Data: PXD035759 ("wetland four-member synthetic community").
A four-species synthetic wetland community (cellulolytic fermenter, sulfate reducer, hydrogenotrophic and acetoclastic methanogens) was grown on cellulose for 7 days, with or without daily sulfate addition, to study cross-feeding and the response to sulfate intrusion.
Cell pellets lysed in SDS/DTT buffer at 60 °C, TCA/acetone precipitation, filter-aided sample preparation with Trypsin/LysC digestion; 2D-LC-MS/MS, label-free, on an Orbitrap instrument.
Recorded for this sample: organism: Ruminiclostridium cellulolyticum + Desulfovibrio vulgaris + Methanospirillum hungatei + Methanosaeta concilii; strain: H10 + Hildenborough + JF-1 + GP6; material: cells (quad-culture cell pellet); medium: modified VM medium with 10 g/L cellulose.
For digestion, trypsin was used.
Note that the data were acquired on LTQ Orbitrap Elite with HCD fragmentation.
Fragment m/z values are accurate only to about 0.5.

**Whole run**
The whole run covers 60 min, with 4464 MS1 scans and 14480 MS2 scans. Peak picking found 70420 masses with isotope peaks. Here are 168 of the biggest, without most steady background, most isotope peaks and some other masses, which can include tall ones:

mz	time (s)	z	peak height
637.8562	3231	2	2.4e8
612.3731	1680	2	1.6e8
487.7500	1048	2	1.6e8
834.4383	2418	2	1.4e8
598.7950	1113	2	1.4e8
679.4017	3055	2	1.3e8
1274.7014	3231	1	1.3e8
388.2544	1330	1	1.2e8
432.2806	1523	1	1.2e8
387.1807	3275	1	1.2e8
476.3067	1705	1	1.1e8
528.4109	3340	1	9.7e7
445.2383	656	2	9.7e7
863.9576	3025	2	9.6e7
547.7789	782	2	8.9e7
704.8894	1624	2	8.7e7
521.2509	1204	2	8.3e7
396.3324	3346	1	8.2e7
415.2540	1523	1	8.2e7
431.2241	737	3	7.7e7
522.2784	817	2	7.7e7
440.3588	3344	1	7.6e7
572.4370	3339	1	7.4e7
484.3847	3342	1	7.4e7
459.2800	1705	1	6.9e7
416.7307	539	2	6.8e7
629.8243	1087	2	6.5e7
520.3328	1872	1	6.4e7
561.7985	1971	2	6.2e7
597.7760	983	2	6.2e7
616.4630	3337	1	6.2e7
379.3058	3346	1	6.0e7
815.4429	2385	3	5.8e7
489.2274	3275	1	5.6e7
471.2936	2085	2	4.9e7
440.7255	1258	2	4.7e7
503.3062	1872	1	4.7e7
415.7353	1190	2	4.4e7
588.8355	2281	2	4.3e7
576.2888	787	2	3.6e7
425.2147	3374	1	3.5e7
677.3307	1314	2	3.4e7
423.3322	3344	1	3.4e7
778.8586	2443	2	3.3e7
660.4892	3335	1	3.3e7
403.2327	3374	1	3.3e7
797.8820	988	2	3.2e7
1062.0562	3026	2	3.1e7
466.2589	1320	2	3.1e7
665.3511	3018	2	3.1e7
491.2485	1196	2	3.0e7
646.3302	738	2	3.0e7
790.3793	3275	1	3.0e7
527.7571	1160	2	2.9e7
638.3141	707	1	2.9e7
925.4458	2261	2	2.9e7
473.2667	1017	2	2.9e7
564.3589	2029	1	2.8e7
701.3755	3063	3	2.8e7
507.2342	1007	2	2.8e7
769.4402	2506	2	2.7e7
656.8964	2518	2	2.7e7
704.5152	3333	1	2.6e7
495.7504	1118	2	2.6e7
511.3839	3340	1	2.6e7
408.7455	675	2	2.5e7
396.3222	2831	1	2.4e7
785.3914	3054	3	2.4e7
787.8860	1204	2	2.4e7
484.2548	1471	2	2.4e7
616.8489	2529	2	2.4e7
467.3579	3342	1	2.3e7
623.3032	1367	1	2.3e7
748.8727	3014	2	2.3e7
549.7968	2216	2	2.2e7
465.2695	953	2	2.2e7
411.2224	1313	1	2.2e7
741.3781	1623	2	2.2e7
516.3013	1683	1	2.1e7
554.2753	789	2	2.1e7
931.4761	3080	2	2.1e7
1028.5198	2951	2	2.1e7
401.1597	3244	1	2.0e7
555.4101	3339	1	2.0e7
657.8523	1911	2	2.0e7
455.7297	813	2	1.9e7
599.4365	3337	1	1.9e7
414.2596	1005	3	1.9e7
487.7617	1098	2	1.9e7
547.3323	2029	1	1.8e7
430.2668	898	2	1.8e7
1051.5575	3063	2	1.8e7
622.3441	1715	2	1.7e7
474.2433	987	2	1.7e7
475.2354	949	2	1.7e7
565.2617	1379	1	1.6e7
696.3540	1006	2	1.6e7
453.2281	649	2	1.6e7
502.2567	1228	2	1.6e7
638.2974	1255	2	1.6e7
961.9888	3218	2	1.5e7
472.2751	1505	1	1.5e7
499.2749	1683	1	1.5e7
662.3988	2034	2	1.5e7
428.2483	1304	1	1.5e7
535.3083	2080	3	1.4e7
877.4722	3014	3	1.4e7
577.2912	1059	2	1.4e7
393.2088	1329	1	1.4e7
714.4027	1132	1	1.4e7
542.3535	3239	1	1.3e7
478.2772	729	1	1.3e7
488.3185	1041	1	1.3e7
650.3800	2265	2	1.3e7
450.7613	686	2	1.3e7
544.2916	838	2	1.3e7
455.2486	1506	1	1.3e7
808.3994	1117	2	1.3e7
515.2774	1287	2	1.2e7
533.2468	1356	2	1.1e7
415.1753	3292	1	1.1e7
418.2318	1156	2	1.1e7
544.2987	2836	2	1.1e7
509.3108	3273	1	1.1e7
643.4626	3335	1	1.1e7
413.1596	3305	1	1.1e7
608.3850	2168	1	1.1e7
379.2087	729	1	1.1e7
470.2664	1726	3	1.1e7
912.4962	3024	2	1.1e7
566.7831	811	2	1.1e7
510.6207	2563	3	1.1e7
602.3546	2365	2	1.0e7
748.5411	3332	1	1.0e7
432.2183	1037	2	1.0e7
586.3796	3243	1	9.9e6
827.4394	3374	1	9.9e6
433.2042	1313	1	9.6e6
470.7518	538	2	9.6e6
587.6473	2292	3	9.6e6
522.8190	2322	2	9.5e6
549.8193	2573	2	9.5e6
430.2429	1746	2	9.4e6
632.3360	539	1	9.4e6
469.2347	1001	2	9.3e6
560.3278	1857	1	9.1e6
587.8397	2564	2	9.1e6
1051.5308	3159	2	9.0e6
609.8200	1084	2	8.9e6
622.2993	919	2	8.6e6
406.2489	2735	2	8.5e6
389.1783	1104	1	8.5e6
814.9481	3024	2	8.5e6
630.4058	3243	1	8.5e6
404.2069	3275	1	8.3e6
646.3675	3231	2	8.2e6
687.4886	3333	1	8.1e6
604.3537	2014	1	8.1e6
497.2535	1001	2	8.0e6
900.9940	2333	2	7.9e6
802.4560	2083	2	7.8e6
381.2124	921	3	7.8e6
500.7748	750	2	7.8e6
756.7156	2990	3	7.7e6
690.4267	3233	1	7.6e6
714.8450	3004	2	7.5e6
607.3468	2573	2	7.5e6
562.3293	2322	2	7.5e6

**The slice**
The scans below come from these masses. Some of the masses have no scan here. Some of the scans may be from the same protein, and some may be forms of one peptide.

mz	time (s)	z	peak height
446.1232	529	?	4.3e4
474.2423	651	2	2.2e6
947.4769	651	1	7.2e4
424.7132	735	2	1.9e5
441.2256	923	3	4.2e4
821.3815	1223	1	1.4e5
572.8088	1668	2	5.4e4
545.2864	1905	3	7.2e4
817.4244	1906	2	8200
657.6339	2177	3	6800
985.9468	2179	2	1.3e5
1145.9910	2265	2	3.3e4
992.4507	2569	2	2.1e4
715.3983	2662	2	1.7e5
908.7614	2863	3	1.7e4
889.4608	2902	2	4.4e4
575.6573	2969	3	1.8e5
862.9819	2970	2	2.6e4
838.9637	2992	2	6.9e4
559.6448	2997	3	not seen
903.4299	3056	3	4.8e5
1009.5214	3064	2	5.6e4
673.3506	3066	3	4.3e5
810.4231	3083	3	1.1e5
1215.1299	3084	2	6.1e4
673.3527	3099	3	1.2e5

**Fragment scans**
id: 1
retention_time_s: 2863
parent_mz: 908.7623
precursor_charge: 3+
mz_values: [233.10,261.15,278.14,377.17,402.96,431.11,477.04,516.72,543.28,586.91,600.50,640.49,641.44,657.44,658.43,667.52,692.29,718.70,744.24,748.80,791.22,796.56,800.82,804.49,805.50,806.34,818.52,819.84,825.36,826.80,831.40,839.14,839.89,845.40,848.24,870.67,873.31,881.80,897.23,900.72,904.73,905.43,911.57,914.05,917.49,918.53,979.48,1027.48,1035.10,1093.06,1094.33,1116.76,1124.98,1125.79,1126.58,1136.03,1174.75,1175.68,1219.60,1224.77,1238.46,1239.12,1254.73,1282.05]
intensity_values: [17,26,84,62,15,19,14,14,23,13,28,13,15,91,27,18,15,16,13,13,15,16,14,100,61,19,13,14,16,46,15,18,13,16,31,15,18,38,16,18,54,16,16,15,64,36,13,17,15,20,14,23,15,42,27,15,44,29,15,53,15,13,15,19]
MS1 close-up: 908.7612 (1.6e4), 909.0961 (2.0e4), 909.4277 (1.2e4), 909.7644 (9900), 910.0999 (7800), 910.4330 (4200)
Proposed sequence: YNVVYLM(+15.99)HGGGEDENLLFGGPGQNK (98%)
From: cellulase (Ccel_0920, B8I8Q5)
Explained peaks:
804.49 y8
657.44 y7
278.14 b2
917.49 y9
377.17 b3
805.50 y8 13C
904.73 b16^2+
1174.75 y22^2+
918.53 y9 13C
848.24 b15^2+
658.43 y7 13C
261.15 y2
543.28 y5
845.40 y17^2+
1124.98 y21^2+

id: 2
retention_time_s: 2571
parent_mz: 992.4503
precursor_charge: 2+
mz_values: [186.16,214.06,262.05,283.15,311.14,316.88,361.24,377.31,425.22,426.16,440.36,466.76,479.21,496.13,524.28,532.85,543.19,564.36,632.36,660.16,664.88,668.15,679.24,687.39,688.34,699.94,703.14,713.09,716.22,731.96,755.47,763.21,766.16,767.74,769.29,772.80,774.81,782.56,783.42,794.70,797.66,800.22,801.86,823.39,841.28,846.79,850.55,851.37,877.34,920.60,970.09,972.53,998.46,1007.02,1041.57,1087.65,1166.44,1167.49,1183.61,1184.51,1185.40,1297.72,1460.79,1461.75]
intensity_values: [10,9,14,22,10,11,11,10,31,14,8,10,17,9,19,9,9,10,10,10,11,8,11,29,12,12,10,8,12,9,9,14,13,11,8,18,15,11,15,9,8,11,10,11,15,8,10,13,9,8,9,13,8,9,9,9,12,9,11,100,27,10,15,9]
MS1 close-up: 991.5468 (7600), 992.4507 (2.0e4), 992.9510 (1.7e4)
Proposed sequence: YFNVYLPN(+0.98)GYSQSDTSK (95%)
From: cellulase (Ccel_0920, B8I8Q5)
Explained peaks:
1184.51 y11
425.22 b3
687.39 b5
1185.40 y11 13C
283.15 a2
524.28 b4
1460.79 y13
783.42 b6-NH3
972.53 y9
688.34 b5 13C
1297.72 y12
311.14 b2
1041.57 a9
1461.75 y13 13C

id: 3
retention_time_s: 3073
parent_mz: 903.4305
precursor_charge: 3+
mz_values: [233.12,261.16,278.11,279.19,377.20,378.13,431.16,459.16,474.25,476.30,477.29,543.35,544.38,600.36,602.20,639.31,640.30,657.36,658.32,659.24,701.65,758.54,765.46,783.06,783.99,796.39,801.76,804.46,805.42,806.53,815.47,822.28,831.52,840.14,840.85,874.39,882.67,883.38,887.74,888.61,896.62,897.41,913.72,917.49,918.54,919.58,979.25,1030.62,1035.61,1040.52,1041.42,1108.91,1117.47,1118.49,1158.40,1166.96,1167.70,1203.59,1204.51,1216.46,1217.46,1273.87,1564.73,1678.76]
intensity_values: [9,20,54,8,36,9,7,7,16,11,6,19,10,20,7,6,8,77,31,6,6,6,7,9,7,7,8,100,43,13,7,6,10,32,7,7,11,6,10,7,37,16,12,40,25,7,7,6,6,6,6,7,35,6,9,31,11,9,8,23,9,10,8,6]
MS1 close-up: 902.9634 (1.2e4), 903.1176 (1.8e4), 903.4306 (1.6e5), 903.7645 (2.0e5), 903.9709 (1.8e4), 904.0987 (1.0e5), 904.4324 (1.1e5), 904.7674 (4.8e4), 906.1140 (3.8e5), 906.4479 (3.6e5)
Relative to scan 1, the neutral mass is about 16.00 Da lighter. The peaks in common include that scan's b2, b3, y2, y5, y7, y8 and y9. Shifted by that mass, divided by the ion's charge: scan 1's b15^2+ to 840.14, b16^2+ to 896.62, y21^2+ to 1117.47, y22^2+ to 1166.96.
Proposed sequence: YNVVYLMHGGGEDENLLFGGPGQNK (99%)
From: cellulase (Ccel_0920, B8I8Q5)
Explained peaks:
804.46 y8
657.36 y7
278.11 b2
805.42 y8 13C
917.49 y9
896.62 b16^2+
377.20 b3
1117.47 y21^2+
840.14 b15^2+
658.32 y7 13C
1166.96 y22^2+
918.54 y9 13C
1216.46 y23^2+
261.16 y2
600.36 y6
543.35 y5
913.72 y18^2+
476.30 b4
887.74 b16-H2O^2+ or b16-NH3^2+
378.13 b3 13C
783.06 b14^2+
640.30 y7-NH3
1564.73 b14
979.25 y19^2+
1035.61 y20^2+
1678.76 b15
1030.62 y10
883.38 b7

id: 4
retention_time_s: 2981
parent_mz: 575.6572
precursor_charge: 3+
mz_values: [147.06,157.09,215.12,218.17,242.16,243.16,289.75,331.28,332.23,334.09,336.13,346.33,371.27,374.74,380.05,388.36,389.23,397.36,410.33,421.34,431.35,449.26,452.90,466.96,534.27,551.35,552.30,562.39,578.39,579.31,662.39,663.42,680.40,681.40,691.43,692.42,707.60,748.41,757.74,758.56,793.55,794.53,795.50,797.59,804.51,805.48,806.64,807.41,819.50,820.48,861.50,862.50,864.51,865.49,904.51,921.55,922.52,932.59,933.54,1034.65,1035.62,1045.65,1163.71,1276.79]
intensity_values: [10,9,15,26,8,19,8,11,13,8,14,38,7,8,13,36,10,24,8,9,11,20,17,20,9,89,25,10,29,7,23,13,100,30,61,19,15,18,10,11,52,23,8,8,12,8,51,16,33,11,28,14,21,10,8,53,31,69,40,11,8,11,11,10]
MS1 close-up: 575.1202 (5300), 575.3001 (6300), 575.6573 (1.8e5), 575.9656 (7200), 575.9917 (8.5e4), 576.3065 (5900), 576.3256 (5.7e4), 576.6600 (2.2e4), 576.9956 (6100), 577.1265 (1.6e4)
Proposed sequence: LPTHIEIGALEYGLAK (99%)
From: mRNA interferase (Ccel_2924, B8I8B8)
Explained peaks:
680.40 y6
551.35 y5
932.59 b9
691.43 b6
921.55 y9
793.55 y7
806.64 y15^2+
933.54 b9 13C
346.33 b6^2+
388.36 y4
922.52 y9 13C
681.40 y6 13C
861.50 b8
218.17 y2
552.30 y5 13C
397.36 y7^2+
794.53 y7 13C
662.39 y6-H2O
864.51 y8
449.26 b4
466.96 b9^2+
692.42 b6 13C
707.60 y13^2+
862.50 b8 13C
804.51 b7
1045.65 b10
431.35 b8^2+ or b4-H2O
1034.65 y10
1163.71 y11
331.28 y3
562.39 b5
147.06 y1
865.49 y8 13C
1276.79 y12
389.23 y4 13C
805.48 b7 13C
1035.62 y10 13C
904.51 y9-NH3
797.59 y15-H2O^2+
371.27 y4-NH3

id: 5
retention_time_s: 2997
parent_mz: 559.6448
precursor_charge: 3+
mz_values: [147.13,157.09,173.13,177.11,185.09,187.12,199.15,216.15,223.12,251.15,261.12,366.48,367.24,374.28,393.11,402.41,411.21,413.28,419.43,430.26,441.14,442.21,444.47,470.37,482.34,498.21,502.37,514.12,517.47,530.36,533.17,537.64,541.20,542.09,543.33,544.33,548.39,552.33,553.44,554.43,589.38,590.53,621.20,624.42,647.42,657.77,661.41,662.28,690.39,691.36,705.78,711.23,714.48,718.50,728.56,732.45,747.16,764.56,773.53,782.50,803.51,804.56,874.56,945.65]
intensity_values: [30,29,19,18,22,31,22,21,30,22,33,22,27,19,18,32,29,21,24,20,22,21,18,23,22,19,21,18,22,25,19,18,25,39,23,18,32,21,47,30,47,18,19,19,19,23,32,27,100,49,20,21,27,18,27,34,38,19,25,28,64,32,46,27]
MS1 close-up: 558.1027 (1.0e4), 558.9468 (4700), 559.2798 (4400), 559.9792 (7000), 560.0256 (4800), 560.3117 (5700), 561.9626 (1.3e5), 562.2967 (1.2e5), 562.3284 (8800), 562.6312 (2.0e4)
Proposed sequence: YSPTVIAAAITSQINK (99%)
From: mRNA interferase (Ccel_2924, B8I8B8)
Explained peaks:
690.39 y6
803.51 y7 or b8
691.36 y6 13C
589.38 y5
874.56 y8 or b9
732.45 b7
261.12 y2
402.41 b8^2+
548.39 b5
661.41 b6
223.12 a2
147.13 y1
945.65 y9
530.36 b5-H2O
251.15 b2
502.37 y4
374.28 y3
590.53 y5 13C

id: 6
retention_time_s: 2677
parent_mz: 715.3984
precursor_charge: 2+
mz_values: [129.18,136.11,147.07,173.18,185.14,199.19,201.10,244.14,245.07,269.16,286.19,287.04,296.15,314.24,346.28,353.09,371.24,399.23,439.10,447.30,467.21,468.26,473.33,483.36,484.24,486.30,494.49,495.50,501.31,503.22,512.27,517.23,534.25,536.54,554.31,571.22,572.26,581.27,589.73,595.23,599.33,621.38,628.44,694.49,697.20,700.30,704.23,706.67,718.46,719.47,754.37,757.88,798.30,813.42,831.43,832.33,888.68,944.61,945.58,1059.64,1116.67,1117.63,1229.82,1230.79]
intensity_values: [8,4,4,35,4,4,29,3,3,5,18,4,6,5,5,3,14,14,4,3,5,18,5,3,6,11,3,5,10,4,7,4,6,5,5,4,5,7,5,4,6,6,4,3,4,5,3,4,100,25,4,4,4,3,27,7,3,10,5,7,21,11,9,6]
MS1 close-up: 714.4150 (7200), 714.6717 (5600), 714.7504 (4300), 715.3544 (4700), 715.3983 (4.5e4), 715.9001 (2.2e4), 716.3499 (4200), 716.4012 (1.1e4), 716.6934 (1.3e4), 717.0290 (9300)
Proposed sequence: SILGN(+0.98)IIPSSTGAAK (98%)
From: Glyceraldehyde-3-phosphate dehydrogenase (Ccel_2275, B8I4V8)
Explained peaks:
718.46 y8
173.18 a2
201.10 b2
831.43 y9
719.47 y8 13C
1116.67 y12
468.26 b5-H2O
286.19 a3
371.24 b4
486.30 b5
1117.63 y12 13C
944.61 y10
1229.82 y13
129.18 y1-H2O
1059.64 y11
832.33 y9 13C
599.33 b6
296.15 b3-H2O
534.25 y6
1230.79 y13 13C
621.38 y7
314.24 b3
346.28 y4
945.58 y10 13C
700.30 y8-H2O
517.23 y6-NH3
147.07 y1
447.30 y5
813.42 y9-H2O
694.49 b7-H2O

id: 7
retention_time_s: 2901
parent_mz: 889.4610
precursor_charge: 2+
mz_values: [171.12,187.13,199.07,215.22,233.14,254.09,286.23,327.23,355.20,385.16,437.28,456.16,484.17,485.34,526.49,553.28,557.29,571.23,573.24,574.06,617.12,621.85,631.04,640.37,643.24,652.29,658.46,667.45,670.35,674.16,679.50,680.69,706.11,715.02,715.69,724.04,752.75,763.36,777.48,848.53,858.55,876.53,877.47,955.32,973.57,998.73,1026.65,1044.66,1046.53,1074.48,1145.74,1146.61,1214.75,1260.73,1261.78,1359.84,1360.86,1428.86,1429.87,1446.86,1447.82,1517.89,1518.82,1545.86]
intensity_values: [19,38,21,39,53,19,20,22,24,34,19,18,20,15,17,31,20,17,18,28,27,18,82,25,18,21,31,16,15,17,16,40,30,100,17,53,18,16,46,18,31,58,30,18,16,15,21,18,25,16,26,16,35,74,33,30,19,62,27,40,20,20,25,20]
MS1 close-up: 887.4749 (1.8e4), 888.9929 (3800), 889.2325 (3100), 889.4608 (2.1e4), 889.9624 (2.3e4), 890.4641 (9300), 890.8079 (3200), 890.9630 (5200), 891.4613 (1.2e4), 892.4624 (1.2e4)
Proposed sequence: LTGMAFRVPTADVSVVD (99%)
From: Glyceraldehyde-3-phosphate dehydrogenase (Ccel_2275, B8I4V8)
Explained peaks:
631.04 b12^2+
1260.73 b12
1428.86 b14-H2O
876.53 b8
233.14 y2
724.04 b14^2+
777.48 b7
680.69 b13^2+
1446.86 b14
215.22 b2
187.13 a2
1261.78 b12 13C
858.55 b8-H2O
1359.84 b13
877.47 b8 13C
1429.87 b14-H2O 13C
1145.74 b11
1545.86 b15
1447.82 b14 13C
1517.89 a15
1360.86 b13 13C
848.53 a8
973.57 b9
679.50 y13-H2O^2+
1146.61 b11 13C

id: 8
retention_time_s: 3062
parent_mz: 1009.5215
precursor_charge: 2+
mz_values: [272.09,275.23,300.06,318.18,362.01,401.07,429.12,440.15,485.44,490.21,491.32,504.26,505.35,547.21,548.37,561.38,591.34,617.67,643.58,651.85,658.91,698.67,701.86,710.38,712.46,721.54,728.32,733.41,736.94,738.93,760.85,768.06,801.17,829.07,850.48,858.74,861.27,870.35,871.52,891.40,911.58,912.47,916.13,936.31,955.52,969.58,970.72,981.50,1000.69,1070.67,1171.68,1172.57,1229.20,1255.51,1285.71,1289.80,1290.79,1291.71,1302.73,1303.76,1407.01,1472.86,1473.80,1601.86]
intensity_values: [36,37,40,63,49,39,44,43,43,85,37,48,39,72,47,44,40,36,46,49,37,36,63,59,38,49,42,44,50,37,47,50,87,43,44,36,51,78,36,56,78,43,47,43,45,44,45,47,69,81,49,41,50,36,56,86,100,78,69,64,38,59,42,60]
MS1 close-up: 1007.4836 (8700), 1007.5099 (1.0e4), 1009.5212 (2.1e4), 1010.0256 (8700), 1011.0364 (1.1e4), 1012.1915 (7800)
Proposed sequence: FGIVEGLMTTVHAATNTQK (99%)
From: Glyceraldehyde-3-phosphate dehydrogenase (Ccel_2275, B8I4V8)
Explained peaks:
490.21 y4
1070.67 y10
870.35 y8
1000.69 prec-H2O^2+
1302.73 y12
1303.76 y12 13C
318.18 b3
1601.86 y15
1472.86 y14
1285.71 b12
736.94 y14^2+
651.85 y12^2+
1171.68 y11
969.58 y9
733.41 y7
936.31 y18^2+
485.44 y9^2+
1473.80 y14 13C
1172.57 y11 13C
591.34 y5
491.32 y4 13C
275.23 y2
871.52 y8 13C

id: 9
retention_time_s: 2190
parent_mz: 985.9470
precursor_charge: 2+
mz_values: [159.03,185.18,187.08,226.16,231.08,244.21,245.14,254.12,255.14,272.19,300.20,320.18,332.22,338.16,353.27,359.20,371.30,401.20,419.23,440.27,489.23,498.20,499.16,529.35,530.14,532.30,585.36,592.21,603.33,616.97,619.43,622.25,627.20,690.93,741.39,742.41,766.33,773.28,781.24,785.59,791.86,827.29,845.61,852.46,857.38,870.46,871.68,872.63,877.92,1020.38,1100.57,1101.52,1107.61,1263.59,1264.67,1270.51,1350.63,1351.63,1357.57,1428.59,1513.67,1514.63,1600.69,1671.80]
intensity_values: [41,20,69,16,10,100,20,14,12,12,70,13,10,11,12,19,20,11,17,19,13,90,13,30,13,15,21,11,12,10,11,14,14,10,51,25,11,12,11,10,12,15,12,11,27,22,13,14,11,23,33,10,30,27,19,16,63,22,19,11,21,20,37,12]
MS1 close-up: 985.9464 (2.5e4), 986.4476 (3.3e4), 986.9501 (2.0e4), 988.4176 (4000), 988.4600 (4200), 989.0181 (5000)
Proposed sequence: SVLASYSYDDEPDGIDPK (99%)
From: Citrate synthase (Ccel_2571, B8I6Q7)
Explained peaks:
244.21 y2
300.20 b3
187.08 b2
1350.63 y12
741.39 y7
159.03 a2
1600.69 y14
1100.57 y10
529.35 y5
1263.59 y11
742.41 y7 13C
1351.63 y12 13C
870.46 y8
1513.67 y13
1514.63 y13 13C
371.30 b4
1264.67 y11 13C
359.20 y3
440.27 b5-H2O
226.16 y2-H2O
603.33 b6-H2O
1671.80 y15
272.19 a3
353.27 b4-H2O
852.46 y8-H2O
1101.52 b10

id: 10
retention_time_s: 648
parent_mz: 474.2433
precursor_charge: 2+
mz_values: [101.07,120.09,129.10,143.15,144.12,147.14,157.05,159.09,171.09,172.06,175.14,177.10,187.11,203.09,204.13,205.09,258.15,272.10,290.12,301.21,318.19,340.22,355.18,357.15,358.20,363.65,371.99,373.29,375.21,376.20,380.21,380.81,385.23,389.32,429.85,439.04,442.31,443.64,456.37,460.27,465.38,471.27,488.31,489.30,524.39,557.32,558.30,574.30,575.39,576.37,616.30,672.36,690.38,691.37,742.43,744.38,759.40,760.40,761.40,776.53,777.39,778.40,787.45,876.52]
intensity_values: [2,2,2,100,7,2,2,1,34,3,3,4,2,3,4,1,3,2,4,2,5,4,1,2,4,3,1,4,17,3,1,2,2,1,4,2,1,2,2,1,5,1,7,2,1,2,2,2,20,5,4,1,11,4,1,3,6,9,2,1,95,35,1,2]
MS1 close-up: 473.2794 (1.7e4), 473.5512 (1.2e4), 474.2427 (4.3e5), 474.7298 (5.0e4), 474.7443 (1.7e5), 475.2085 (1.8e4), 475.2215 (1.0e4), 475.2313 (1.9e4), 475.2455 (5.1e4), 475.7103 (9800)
Proposed sequence: AVSDSLGNGK (99%)
From: DUF362 domain-containing protein (Ccel_0906, B8I8P5)
Explained peaks:
143.15 a2
777.39 y8
778.40 y8 13C
171.09 b2
575.39 y6
375.21 y4
690.38 y7
760.40 y8-NH3
488.31 y5
759.40 y8-H2O
465.38 prec-H2O^2+
318.19 y3
576.37 y6 13C
373.29 b4
204.13 y2
691.37 y7 13C
358.20 y4-NH3
258.15 b3
744.38 b8
376.20 y4 13C
357.15 y4-H2O
187.11 y2-NH3
129.10 y1-H2O
557.32 y6-H2O
761.40 y8-NH3 13C
301.21 y3-NH3
489.30 y5 13C
147.14 y1

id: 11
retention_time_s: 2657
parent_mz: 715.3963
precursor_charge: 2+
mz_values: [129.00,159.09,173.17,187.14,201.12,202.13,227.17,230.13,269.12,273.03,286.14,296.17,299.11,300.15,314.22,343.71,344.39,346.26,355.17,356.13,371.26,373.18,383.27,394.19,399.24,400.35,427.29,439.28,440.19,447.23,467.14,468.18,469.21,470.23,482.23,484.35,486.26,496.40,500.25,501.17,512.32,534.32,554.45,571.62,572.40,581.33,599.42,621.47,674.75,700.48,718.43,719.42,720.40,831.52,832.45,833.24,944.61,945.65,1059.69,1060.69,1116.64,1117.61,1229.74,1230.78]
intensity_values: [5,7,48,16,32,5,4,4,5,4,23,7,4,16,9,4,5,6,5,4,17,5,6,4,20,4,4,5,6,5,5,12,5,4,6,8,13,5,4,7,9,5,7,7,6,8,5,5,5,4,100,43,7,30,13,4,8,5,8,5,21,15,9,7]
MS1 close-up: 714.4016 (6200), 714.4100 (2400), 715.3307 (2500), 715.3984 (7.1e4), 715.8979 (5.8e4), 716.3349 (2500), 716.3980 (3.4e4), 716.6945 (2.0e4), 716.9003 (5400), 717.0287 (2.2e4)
The same precursor as scan 6 and at about the same time. The peaks in common include scan 6's y6, y7, y8, y9, y10, y11, y12 and y13.
Proposed sequence: SILGN(+0.98)IIPSSTGAAK (99%)
From: Glyceraldehyde-3-phosphate dehydrogenase (Ccel_2275, B8I4V8)
Explained peaks:
718.43 y8
173.17 a2
719.42 y8 13C
201.12 b2
831.52 y9
286.14 a3
1116.64 y12
371.26 b4
1117.61 y12 13C
832.45 y9 13C
486.26 b5
468.18 b5-H2O
314.22 b3
1229.74 y13
1059.69 y11
944.61 y10
581.33 b6-H2O
1230.78 y13 13C
296.17 b3-H2O
346.26 y4
447.23 y5
945.65 y10 13C
534.32 y6
599.42 b6
621.47 y7
1060.69 y11 13C
700.48 y8-H2O

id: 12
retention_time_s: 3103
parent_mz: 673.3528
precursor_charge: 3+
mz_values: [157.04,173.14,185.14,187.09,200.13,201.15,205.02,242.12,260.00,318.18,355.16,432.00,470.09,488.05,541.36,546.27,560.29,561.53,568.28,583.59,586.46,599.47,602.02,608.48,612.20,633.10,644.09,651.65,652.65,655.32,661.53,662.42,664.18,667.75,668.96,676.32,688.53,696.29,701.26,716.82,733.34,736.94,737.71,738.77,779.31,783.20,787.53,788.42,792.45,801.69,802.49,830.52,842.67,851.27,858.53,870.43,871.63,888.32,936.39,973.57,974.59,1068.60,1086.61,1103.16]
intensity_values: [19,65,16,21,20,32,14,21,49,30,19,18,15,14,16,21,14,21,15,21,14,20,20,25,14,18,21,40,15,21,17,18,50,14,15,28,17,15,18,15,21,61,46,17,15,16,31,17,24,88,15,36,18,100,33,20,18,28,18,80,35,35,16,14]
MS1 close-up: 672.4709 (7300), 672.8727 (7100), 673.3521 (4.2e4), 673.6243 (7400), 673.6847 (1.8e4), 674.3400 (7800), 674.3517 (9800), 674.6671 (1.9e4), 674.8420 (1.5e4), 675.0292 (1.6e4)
The same neutral mass as scan 8, at another charge. Shared peaks include that scan's b3, y7, y8, y12^2+ and y14^2+.
Proposed sequence: FGIVEGLMTTVHAATNTQK (95%)
From: Glyceraldehyde-3-phosphate dehydrogenase (Ccel_2275, B8I4V8)
Explained peaks:
851.27 y16^2+
801.69 y15^2+
736.94 y14^2+
651.65 y12^2+
318.18 b3
733.34 y7
187.09 b2-H2O
546.27 b5
870.43 y8
936.39 b18^2+ or y18^2+
662.42 y6
586.46 y11^2+
205.02 b2

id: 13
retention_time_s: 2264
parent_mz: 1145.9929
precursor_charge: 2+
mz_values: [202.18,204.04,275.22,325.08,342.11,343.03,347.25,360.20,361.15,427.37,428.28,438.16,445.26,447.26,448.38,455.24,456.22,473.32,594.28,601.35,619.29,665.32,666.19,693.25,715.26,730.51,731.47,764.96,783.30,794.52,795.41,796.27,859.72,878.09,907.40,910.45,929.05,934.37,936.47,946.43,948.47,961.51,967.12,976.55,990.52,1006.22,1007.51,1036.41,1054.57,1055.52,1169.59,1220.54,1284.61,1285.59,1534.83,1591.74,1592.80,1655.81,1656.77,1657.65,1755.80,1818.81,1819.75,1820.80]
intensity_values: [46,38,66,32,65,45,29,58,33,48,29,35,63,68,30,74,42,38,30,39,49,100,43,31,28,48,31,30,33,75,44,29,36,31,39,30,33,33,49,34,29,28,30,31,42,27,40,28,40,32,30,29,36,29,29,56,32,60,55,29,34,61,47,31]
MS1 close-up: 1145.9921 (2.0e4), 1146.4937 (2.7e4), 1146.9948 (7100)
Proposed sequence: SNTGIYGGEQDDFLEAM(+15.99)GDAGK (99%)
From: DUF362 domain-containing protein (Ccel_0906, B8I8P5)
Explained peaks:
665.32 y7
794.52 y8
455.24 b5-H2O
447.26 y5
275.22 y3 or a3
342.11 b4-H2O
445.26 a5
1818.81 y17
1655.81 y16
360.20 b4
1656.77 y16 13C
619.29 b6-NH3
1819.75 y17 13C
202.18 b2
795.41 y8 13C
666.19 y7 13C
990.52 b10-NH3
1054.57 y10
1007.51 b10
907.40 y9
473.32 b5
1284.61 y12
1055.52 y10 13C
693.25 b7
594.28 y6
1169.59 y11
1220.54 b12-NH3
1285.59 y12 13C
1036.41 y20-H2O^2+ or y10-H2O

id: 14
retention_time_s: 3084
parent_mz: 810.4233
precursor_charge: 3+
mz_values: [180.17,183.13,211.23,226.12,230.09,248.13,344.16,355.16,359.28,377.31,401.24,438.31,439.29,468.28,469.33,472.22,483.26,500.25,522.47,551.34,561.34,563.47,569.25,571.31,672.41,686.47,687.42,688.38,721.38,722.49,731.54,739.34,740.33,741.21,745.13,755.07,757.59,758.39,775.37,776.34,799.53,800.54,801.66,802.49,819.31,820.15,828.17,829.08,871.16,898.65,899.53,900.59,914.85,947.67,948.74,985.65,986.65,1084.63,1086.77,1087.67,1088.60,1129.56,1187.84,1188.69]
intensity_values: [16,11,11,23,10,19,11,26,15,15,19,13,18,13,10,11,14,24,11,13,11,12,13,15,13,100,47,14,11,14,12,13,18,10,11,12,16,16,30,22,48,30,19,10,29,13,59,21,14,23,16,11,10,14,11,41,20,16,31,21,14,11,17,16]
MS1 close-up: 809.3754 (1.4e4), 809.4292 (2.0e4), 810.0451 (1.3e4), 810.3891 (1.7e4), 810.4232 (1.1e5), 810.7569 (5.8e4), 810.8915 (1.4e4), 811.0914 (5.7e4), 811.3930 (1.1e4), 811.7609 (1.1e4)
Proposed sequence: GNNDVAGFPQELTTSVIPLVETK (99%)
From: cellulase (Ccel_0920, B8I8Q5)
Explained peaks:
686.47 y6
828.17 y15^2+
799.53 y7
687.42 y6 13C
985.65 y9
1086.77 y10
775.37 b8
800.54 y7 13C
500.25 b5
898.65 y8
1087.67 y10 13C
986.65 y9 13C
401.24 b4
248.13 y2
1187.84 y11
899.53 y8 13C
758.39 b8-NH3
757.59 b15-H2O^2+
377.31 y3
359.28 y3-H2O
571.31 b6
483.26 b5-NH3
672.41 b13^2+
1129.56 b11
472.22 a5

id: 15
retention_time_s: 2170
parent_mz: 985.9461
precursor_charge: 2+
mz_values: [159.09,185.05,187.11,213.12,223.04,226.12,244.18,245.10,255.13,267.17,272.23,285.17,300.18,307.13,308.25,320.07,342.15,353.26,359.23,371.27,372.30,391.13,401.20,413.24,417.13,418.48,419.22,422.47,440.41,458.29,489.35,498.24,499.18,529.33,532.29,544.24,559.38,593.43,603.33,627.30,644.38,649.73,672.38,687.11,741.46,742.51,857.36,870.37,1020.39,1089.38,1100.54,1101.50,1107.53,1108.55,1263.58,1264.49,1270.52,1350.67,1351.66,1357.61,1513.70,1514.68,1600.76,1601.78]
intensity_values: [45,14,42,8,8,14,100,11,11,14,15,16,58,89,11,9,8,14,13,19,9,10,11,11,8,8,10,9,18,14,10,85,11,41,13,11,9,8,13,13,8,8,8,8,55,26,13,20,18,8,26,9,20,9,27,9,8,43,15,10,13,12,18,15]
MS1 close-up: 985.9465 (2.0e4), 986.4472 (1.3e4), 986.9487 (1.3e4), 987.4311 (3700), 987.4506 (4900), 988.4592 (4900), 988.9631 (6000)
Same precursor as scan 9 and at about the same time. Recurring here: scan 9's y5, y7, y8, y10, y11, y12, y13 and y14.
Proposed sequence: SVLASYSYDDEPDGIDPK (99%)
From: Citrate synthase (Ccel_2571, B8I6Q7)
Explained peaks:
244.18 y2
300.18 b3
741.46 y7
159.09 a2
1350.67 y12
187.11 b2
529.33 y5
1263.58 y11
1100.54 y10
742.51 y7 13C
870.37 y8
371.27 b4
440.41 b5-H2O
1600.76 y14
272.23 a3
1351.66 y12 13C
1601.78 y14 13C
458.29 b5
353.26 b4-H2O
226.12 y2-H2O
359.23 y3
603.33 b6-H2O
1513.70 y13
627.30 y6-NH3
1514.68 y13 13C
1264.49 y11 13C
644.38 y6
593.43 a6
342.15 y3-NH3

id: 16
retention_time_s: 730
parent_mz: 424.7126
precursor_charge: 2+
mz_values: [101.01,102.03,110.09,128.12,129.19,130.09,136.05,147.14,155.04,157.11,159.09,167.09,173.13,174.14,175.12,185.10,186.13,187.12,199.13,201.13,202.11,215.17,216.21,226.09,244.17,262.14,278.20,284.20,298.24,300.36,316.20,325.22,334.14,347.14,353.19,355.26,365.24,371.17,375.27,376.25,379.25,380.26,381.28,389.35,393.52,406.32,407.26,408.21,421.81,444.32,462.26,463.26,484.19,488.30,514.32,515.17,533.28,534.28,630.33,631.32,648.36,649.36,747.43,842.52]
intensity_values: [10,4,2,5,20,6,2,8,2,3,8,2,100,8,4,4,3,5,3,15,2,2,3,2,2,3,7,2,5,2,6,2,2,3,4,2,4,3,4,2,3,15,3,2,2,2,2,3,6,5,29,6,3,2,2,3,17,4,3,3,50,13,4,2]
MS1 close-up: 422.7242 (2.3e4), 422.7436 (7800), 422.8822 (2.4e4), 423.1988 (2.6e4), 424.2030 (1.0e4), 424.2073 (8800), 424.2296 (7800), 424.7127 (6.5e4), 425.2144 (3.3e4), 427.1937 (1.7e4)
Proposed sequence: TVDAPSMK (99%)
From: Glyceraldehyde-3-phosphate dehydrogenase (Ccel_2275, B8I4V8)
Explained peaks:
173.13 a2
648.36 y6
462.26 y4
129.19 y1-H2O
533.28 y5
201.13 b2
649.36 y6 13C
147.14 y1
278.20 y2
463.26 y4 13C
316.20 b3
298.24 b3-H2O
444.32 y4-H2O
365.24 y3
534.28 y5 13C
747.43 y7
484.19 b5
630.33 y6-H2O

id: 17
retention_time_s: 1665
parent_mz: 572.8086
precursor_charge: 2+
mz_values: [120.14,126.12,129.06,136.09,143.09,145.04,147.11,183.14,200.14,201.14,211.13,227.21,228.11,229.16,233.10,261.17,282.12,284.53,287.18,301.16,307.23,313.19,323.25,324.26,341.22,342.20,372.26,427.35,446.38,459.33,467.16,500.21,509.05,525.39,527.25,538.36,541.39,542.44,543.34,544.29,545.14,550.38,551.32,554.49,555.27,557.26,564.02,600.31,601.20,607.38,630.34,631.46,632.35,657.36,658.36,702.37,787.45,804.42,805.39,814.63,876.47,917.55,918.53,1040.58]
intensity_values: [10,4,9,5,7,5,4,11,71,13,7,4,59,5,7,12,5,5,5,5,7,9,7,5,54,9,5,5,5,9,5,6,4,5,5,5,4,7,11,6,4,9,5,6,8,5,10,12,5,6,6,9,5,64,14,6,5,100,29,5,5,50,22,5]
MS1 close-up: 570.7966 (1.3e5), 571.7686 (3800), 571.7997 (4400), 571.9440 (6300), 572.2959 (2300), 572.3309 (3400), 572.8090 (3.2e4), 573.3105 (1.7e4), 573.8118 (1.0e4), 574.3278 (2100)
Compared with scan 3, the neutral mass is about 1563.67 Da lighter. Recurring here: that scan's y2, y5, y6, y7, y8 and y9.
Proposed sequence: NLLFGGPGQNK (99%)
From: cellulase (Ccel_0920, B8I8Q5)
Explained peaks:
804.42 y8
200.14 a2
657.36 y7
228.11 b2
341.22 b3
917.55 y9
805.39 y8 13C
918.53 y9 13C
658.36 y7 13C
600.31 y6
261.17 y2
543.34 y5
120.14 immonium F
564.02 prec-H2O^2+
459.33 y9^2+
313.19 a3
129.06 y1-H2O
323.25 b3-H2O
211.13 b2-NH3
372.26 y3-NH3
787.45 y8-NH3
446.38 y4
527.25 b5-H2O
601.20 y6 13C
147.11 y1

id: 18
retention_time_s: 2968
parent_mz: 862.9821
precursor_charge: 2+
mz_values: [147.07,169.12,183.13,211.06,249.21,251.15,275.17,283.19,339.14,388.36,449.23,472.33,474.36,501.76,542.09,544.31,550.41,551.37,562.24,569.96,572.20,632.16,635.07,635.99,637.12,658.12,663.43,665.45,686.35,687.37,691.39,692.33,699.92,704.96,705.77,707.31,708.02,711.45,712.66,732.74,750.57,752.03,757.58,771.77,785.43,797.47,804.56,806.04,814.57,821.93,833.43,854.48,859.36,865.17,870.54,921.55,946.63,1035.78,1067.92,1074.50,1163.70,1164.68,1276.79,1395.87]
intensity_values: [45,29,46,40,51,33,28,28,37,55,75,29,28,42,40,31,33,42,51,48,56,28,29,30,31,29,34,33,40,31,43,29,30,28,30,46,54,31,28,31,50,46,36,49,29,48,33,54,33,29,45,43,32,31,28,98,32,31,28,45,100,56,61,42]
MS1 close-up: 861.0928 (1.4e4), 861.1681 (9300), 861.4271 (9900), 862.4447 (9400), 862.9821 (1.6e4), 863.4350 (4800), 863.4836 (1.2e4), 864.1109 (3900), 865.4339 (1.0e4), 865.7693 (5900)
The same neutral mass as scan 4, in a different charge state and at about the same time. Shared peaks include scan 4's b6, b7, y1, y4, y5, y9, y11 and y12.
Proposed sequence: LPTHIEIGALEYGLAK (99%)
From: mRNA interferase (Ccel_2924, B8I8B8)
Explained peaks:
1163.70 y11
921.55 y9
449.23 b4
1276.79 y12
1164.68 y11 13C
388.36 y4
562.24 b5
183.13 a2
147.07 y1
691.39 b6
551.37 y5
211.06 b2
663.43 a6 or y6-NH3
804.56 b7

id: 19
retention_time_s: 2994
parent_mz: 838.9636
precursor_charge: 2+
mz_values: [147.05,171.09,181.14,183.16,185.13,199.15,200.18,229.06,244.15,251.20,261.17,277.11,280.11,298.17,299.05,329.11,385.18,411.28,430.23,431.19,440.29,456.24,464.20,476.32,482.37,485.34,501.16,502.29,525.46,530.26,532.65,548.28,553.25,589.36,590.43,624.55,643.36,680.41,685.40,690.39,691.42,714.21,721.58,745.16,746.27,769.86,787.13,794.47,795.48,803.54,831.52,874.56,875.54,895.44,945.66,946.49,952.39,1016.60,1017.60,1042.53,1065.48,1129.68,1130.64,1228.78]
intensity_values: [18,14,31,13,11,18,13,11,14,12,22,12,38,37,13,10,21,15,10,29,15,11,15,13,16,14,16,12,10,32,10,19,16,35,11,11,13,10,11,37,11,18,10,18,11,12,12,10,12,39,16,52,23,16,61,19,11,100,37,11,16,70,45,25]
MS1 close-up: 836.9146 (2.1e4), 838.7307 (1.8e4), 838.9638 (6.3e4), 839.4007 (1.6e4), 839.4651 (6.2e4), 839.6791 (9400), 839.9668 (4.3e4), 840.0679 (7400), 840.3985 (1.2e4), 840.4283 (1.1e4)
The same neutral mass as scan 5, at another charge and at about the same time. The peaks in common include that scan's b2, b5, y1, y2, y4, y5, y6 and y9.
Proposed sequence: YSPTVIAAAITSQINK (99%)
From: mRNA interferase (Ccel_2924, B8I8B8)
Explained peaks:
1016.60 y10
1129.68 y11
945.66 y9
874.56 y8
1130.64 y11 13C
803.54 y7 or b8
690.39 y6
1017.60 y10 13C
589.36 y5
530.26 b5-H2O
431.19 b4-H2O
1228.78 y12
875.54 y8 13C
261.17 y2
946.49 y9 13C
548.28 b5
714.21 y14^2+
147.05 y1
244.15 y2-NH3
485.34 y4-NH3
643.36 b6-H2O
251.20 b2
502.29 y4
590.43 y5 13C
691.42 y6 13C

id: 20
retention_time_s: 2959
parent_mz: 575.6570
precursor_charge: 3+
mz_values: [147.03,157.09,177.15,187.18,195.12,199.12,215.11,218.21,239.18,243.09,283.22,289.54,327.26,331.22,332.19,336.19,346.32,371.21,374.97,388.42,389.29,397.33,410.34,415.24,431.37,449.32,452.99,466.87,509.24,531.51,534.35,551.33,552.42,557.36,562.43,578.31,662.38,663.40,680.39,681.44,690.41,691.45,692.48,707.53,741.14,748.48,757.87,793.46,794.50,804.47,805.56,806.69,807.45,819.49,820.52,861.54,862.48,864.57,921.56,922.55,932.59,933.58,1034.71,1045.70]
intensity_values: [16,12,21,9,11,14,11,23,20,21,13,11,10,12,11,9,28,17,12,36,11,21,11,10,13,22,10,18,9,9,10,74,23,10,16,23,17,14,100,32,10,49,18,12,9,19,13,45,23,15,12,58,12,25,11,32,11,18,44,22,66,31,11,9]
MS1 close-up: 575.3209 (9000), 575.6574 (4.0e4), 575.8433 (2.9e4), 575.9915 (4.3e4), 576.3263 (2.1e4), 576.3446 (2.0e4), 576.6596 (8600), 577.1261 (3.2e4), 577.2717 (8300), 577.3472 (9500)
Same neutral mass as scan 18, at another charge and at about the same time. The peaks in common include scan 18's b4, b5, b6, b7, y1, y4, y5 and y9.
Proposed sequence: LPTHIEIGALEYGLAK (99%)
From: mRNA interferase (Ccel_2924, B8I8B8)
Explained peaks:
680.39 y6
551.33 y5
932.59 b9
806.69 y15^2+
691.45 b6
793.46 y7
921.56 y9
388.42 y4
861.54 b8
681.44 y6 13C
933.58 b9 13C
346.32 b6^2+
552.42 y5 13C
794.50 y7 13C
218.21 y2
449.32 b4
922.55 y9 13C
397.33 y7^2+
692.48 b6 13C
466.87 b9^2+
864.57 y8
662.38 y6-H2O
147.03 y1
562.43 b5
804.47 b7
431.37 b8^2+ or b4-H2O
757.87 y14^2+
331.22 y3
707.53 y13^2+
389.29 y4 13C
1034.71 y10
862.48 b8 13C
534.35 y5-NH3 or a5
1045.70 b10

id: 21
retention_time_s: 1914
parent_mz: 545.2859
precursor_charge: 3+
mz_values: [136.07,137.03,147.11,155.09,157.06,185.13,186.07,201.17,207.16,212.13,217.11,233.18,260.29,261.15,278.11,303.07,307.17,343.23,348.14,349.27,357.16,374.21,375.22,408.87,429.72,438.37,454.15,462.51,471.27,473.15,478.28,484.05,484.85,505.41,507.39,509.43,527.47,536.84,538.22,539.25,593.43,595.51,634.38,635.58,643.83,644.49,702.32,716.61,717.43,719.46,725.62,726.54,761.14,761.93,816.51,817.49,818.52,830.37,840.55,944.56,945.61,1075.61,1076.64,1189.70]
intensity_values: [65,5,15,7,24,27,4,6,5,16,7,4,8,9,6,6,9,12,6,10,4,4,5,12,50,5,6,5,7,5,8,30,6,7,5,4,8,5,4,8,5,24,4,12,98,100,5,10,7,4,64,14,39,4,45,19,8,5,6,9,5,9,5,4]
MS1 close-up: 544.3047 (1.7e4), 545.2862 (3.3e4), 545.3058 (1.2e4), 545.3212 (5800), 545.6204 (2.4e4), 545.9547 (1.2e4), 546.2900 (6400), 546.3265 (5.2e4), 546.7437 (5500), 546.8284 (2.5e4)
Proposed sequence: IAYPNMKPQIEAMK (99%)
From: cellulase (Ccel_0920, B8I8Q5)
Explained peaks:
643.83 y11^2+ or b11^2+
136.07 immonium Y
725.62 y12^2+
429.72 y11^3+
816.51 y7
761.14 y13^2+
484.05 y12^3+
185.13 b2
595.51 y10^2+
817.49 y7 13C
147.11 y1
408.87 y7^2+
716.61 y12-H2O^2+
349.27 y3
944.56 y8
1075.61 y9
261.15 y2-NH3
478.28 y4
539.25 prec-H2O^3+
278.11 y2
348.14 b3
945.61 y8 13C
1076.64 y9 13C
634.38 b11-H2O^2+
1189.70 y10
719.46 y6

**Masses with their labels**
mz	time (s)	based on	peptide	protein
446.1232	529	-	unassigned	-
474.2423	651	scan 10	AVSDSLGNGK	DUF362 domain-containing protein (B8I8P5)
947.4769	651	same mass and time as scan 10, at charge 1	AVSDSLGNGK	DUF362 domain-containing protein (B8I8P5)
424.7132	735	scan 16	TVDAPSMK	Glyceraldehyde-3-phosphate dehydrogenase (B8I4V8)
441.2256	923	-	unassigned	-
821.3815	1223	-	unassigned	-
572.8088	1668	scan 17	NLLFGGPGQNK	cellulase (B8I8Q5)
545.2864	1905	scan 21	IAYPNMKPQIEAMK	cellulase (B8I8Q5)
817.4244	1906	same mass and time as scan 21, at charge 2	IAYPNMKPQIEAMK	cellulase (B8I8Q5)
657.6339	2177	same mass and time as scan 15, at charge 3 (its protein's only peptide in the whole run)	SVLASYSYDDEPDGIDPK	Citrate synthase (B8I6Q7) (rests on one peptide)
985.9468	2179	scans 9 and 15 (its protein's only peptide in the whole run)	SVLASYSYDDEPDGIDPK	Citrate synthase (B8I6Q7) (rests on one peptide)
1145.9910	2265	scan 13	SNTGIYGGEQDDFLEAM(+15.99)GDAGK	DUF362 domain-containing protein (B8I8P5)
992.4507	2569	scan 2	YFNVYLPN(+0.98)GYSQSDTSK	cellulase (B8I8Q5)
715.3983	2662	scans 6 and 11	SILGN(+0.98)IIPSSTGAAK	Glyceraldehyde-3-phosphate dehydrogenase (B8I4V8)
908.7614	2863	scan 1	YNVVYLM(+15.99)HGGGEDENLLFGGPGQNK	cellulase (B8I8Q5)
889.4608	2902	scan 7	LTGMAFRVPTADVSVVD	Glyceraldehyde-3-phosphate dehydrogenase (B8I4V8)
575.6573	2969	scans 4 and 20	LPTHIEIGALEYGLAK	mRNA interferase (B8I8B8)
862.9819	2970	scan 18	LPTHIEIGALEYGLAK	mRNA interferase (B8I8B8)
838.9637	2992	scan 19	YSPTVIAAAITSQINK	mRNA interferase (B8I8B8)
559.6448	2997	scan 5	YSPTVIAAAITSQINK	mRNA interferase (B8I8B8)
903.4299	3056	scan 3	YNVVYLMHGGGEDENLLFGGPGQNK	cellulase (B8I8Q5)
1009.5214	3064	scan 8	FGIVEGLMTTVHAATNTQK	Glyceraldehyde-3-phosphate dehydrogenase (B8I4V8)
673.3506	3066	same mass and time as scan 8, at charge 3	FGIVEGLMTTVHAATNTQK	Glyceraldehyde-3-phosphate dehydrogenase (B8I4V8)
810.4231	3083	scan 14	GNNDVAGFPQELTTSVIPLVETK	cellulase (B8I8Q5)
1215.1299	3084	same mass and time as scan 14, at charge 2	GNNDVAGFPQELTTSVIPLVETK	cellulase (B8I8Q5)
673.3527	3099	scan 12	FGIVEGLMTTVHAATNTQK	Glyceraldehyde-3-phosphate dehydrogenase (B8I4V8)

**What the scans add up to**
- Scans 1, 2, 3, 14, 17 and 21: 5 peptides of cellulase (Ccel_0920, B8I8Q5). These scans cover residues 71-87, 89-113, 141-163 and 261-274 of its 391 residues.
- Scans 4, 5, 18, 19 and 20: 2 peptides of mRNA interferase (Ccel_2924, B8I8B8). These scans cover residues 38-53 and 56-71 of its 116 residues.
- Scans 6, 7, 8, 11, 12 and 16: 4 peptides of Glyceraldehyde-3-phosphate dehydrogenase (Ccel_2275, B8I4V8). These scans cover residues 167-193, 200-214 and 227-243 of its 335 residues.
- Scans 10 and 13: 2 peptides of DUF362 domain-containing protein (Ccel_0906, B8I8P5). These scans cover residues 224-255 of its 345 residues.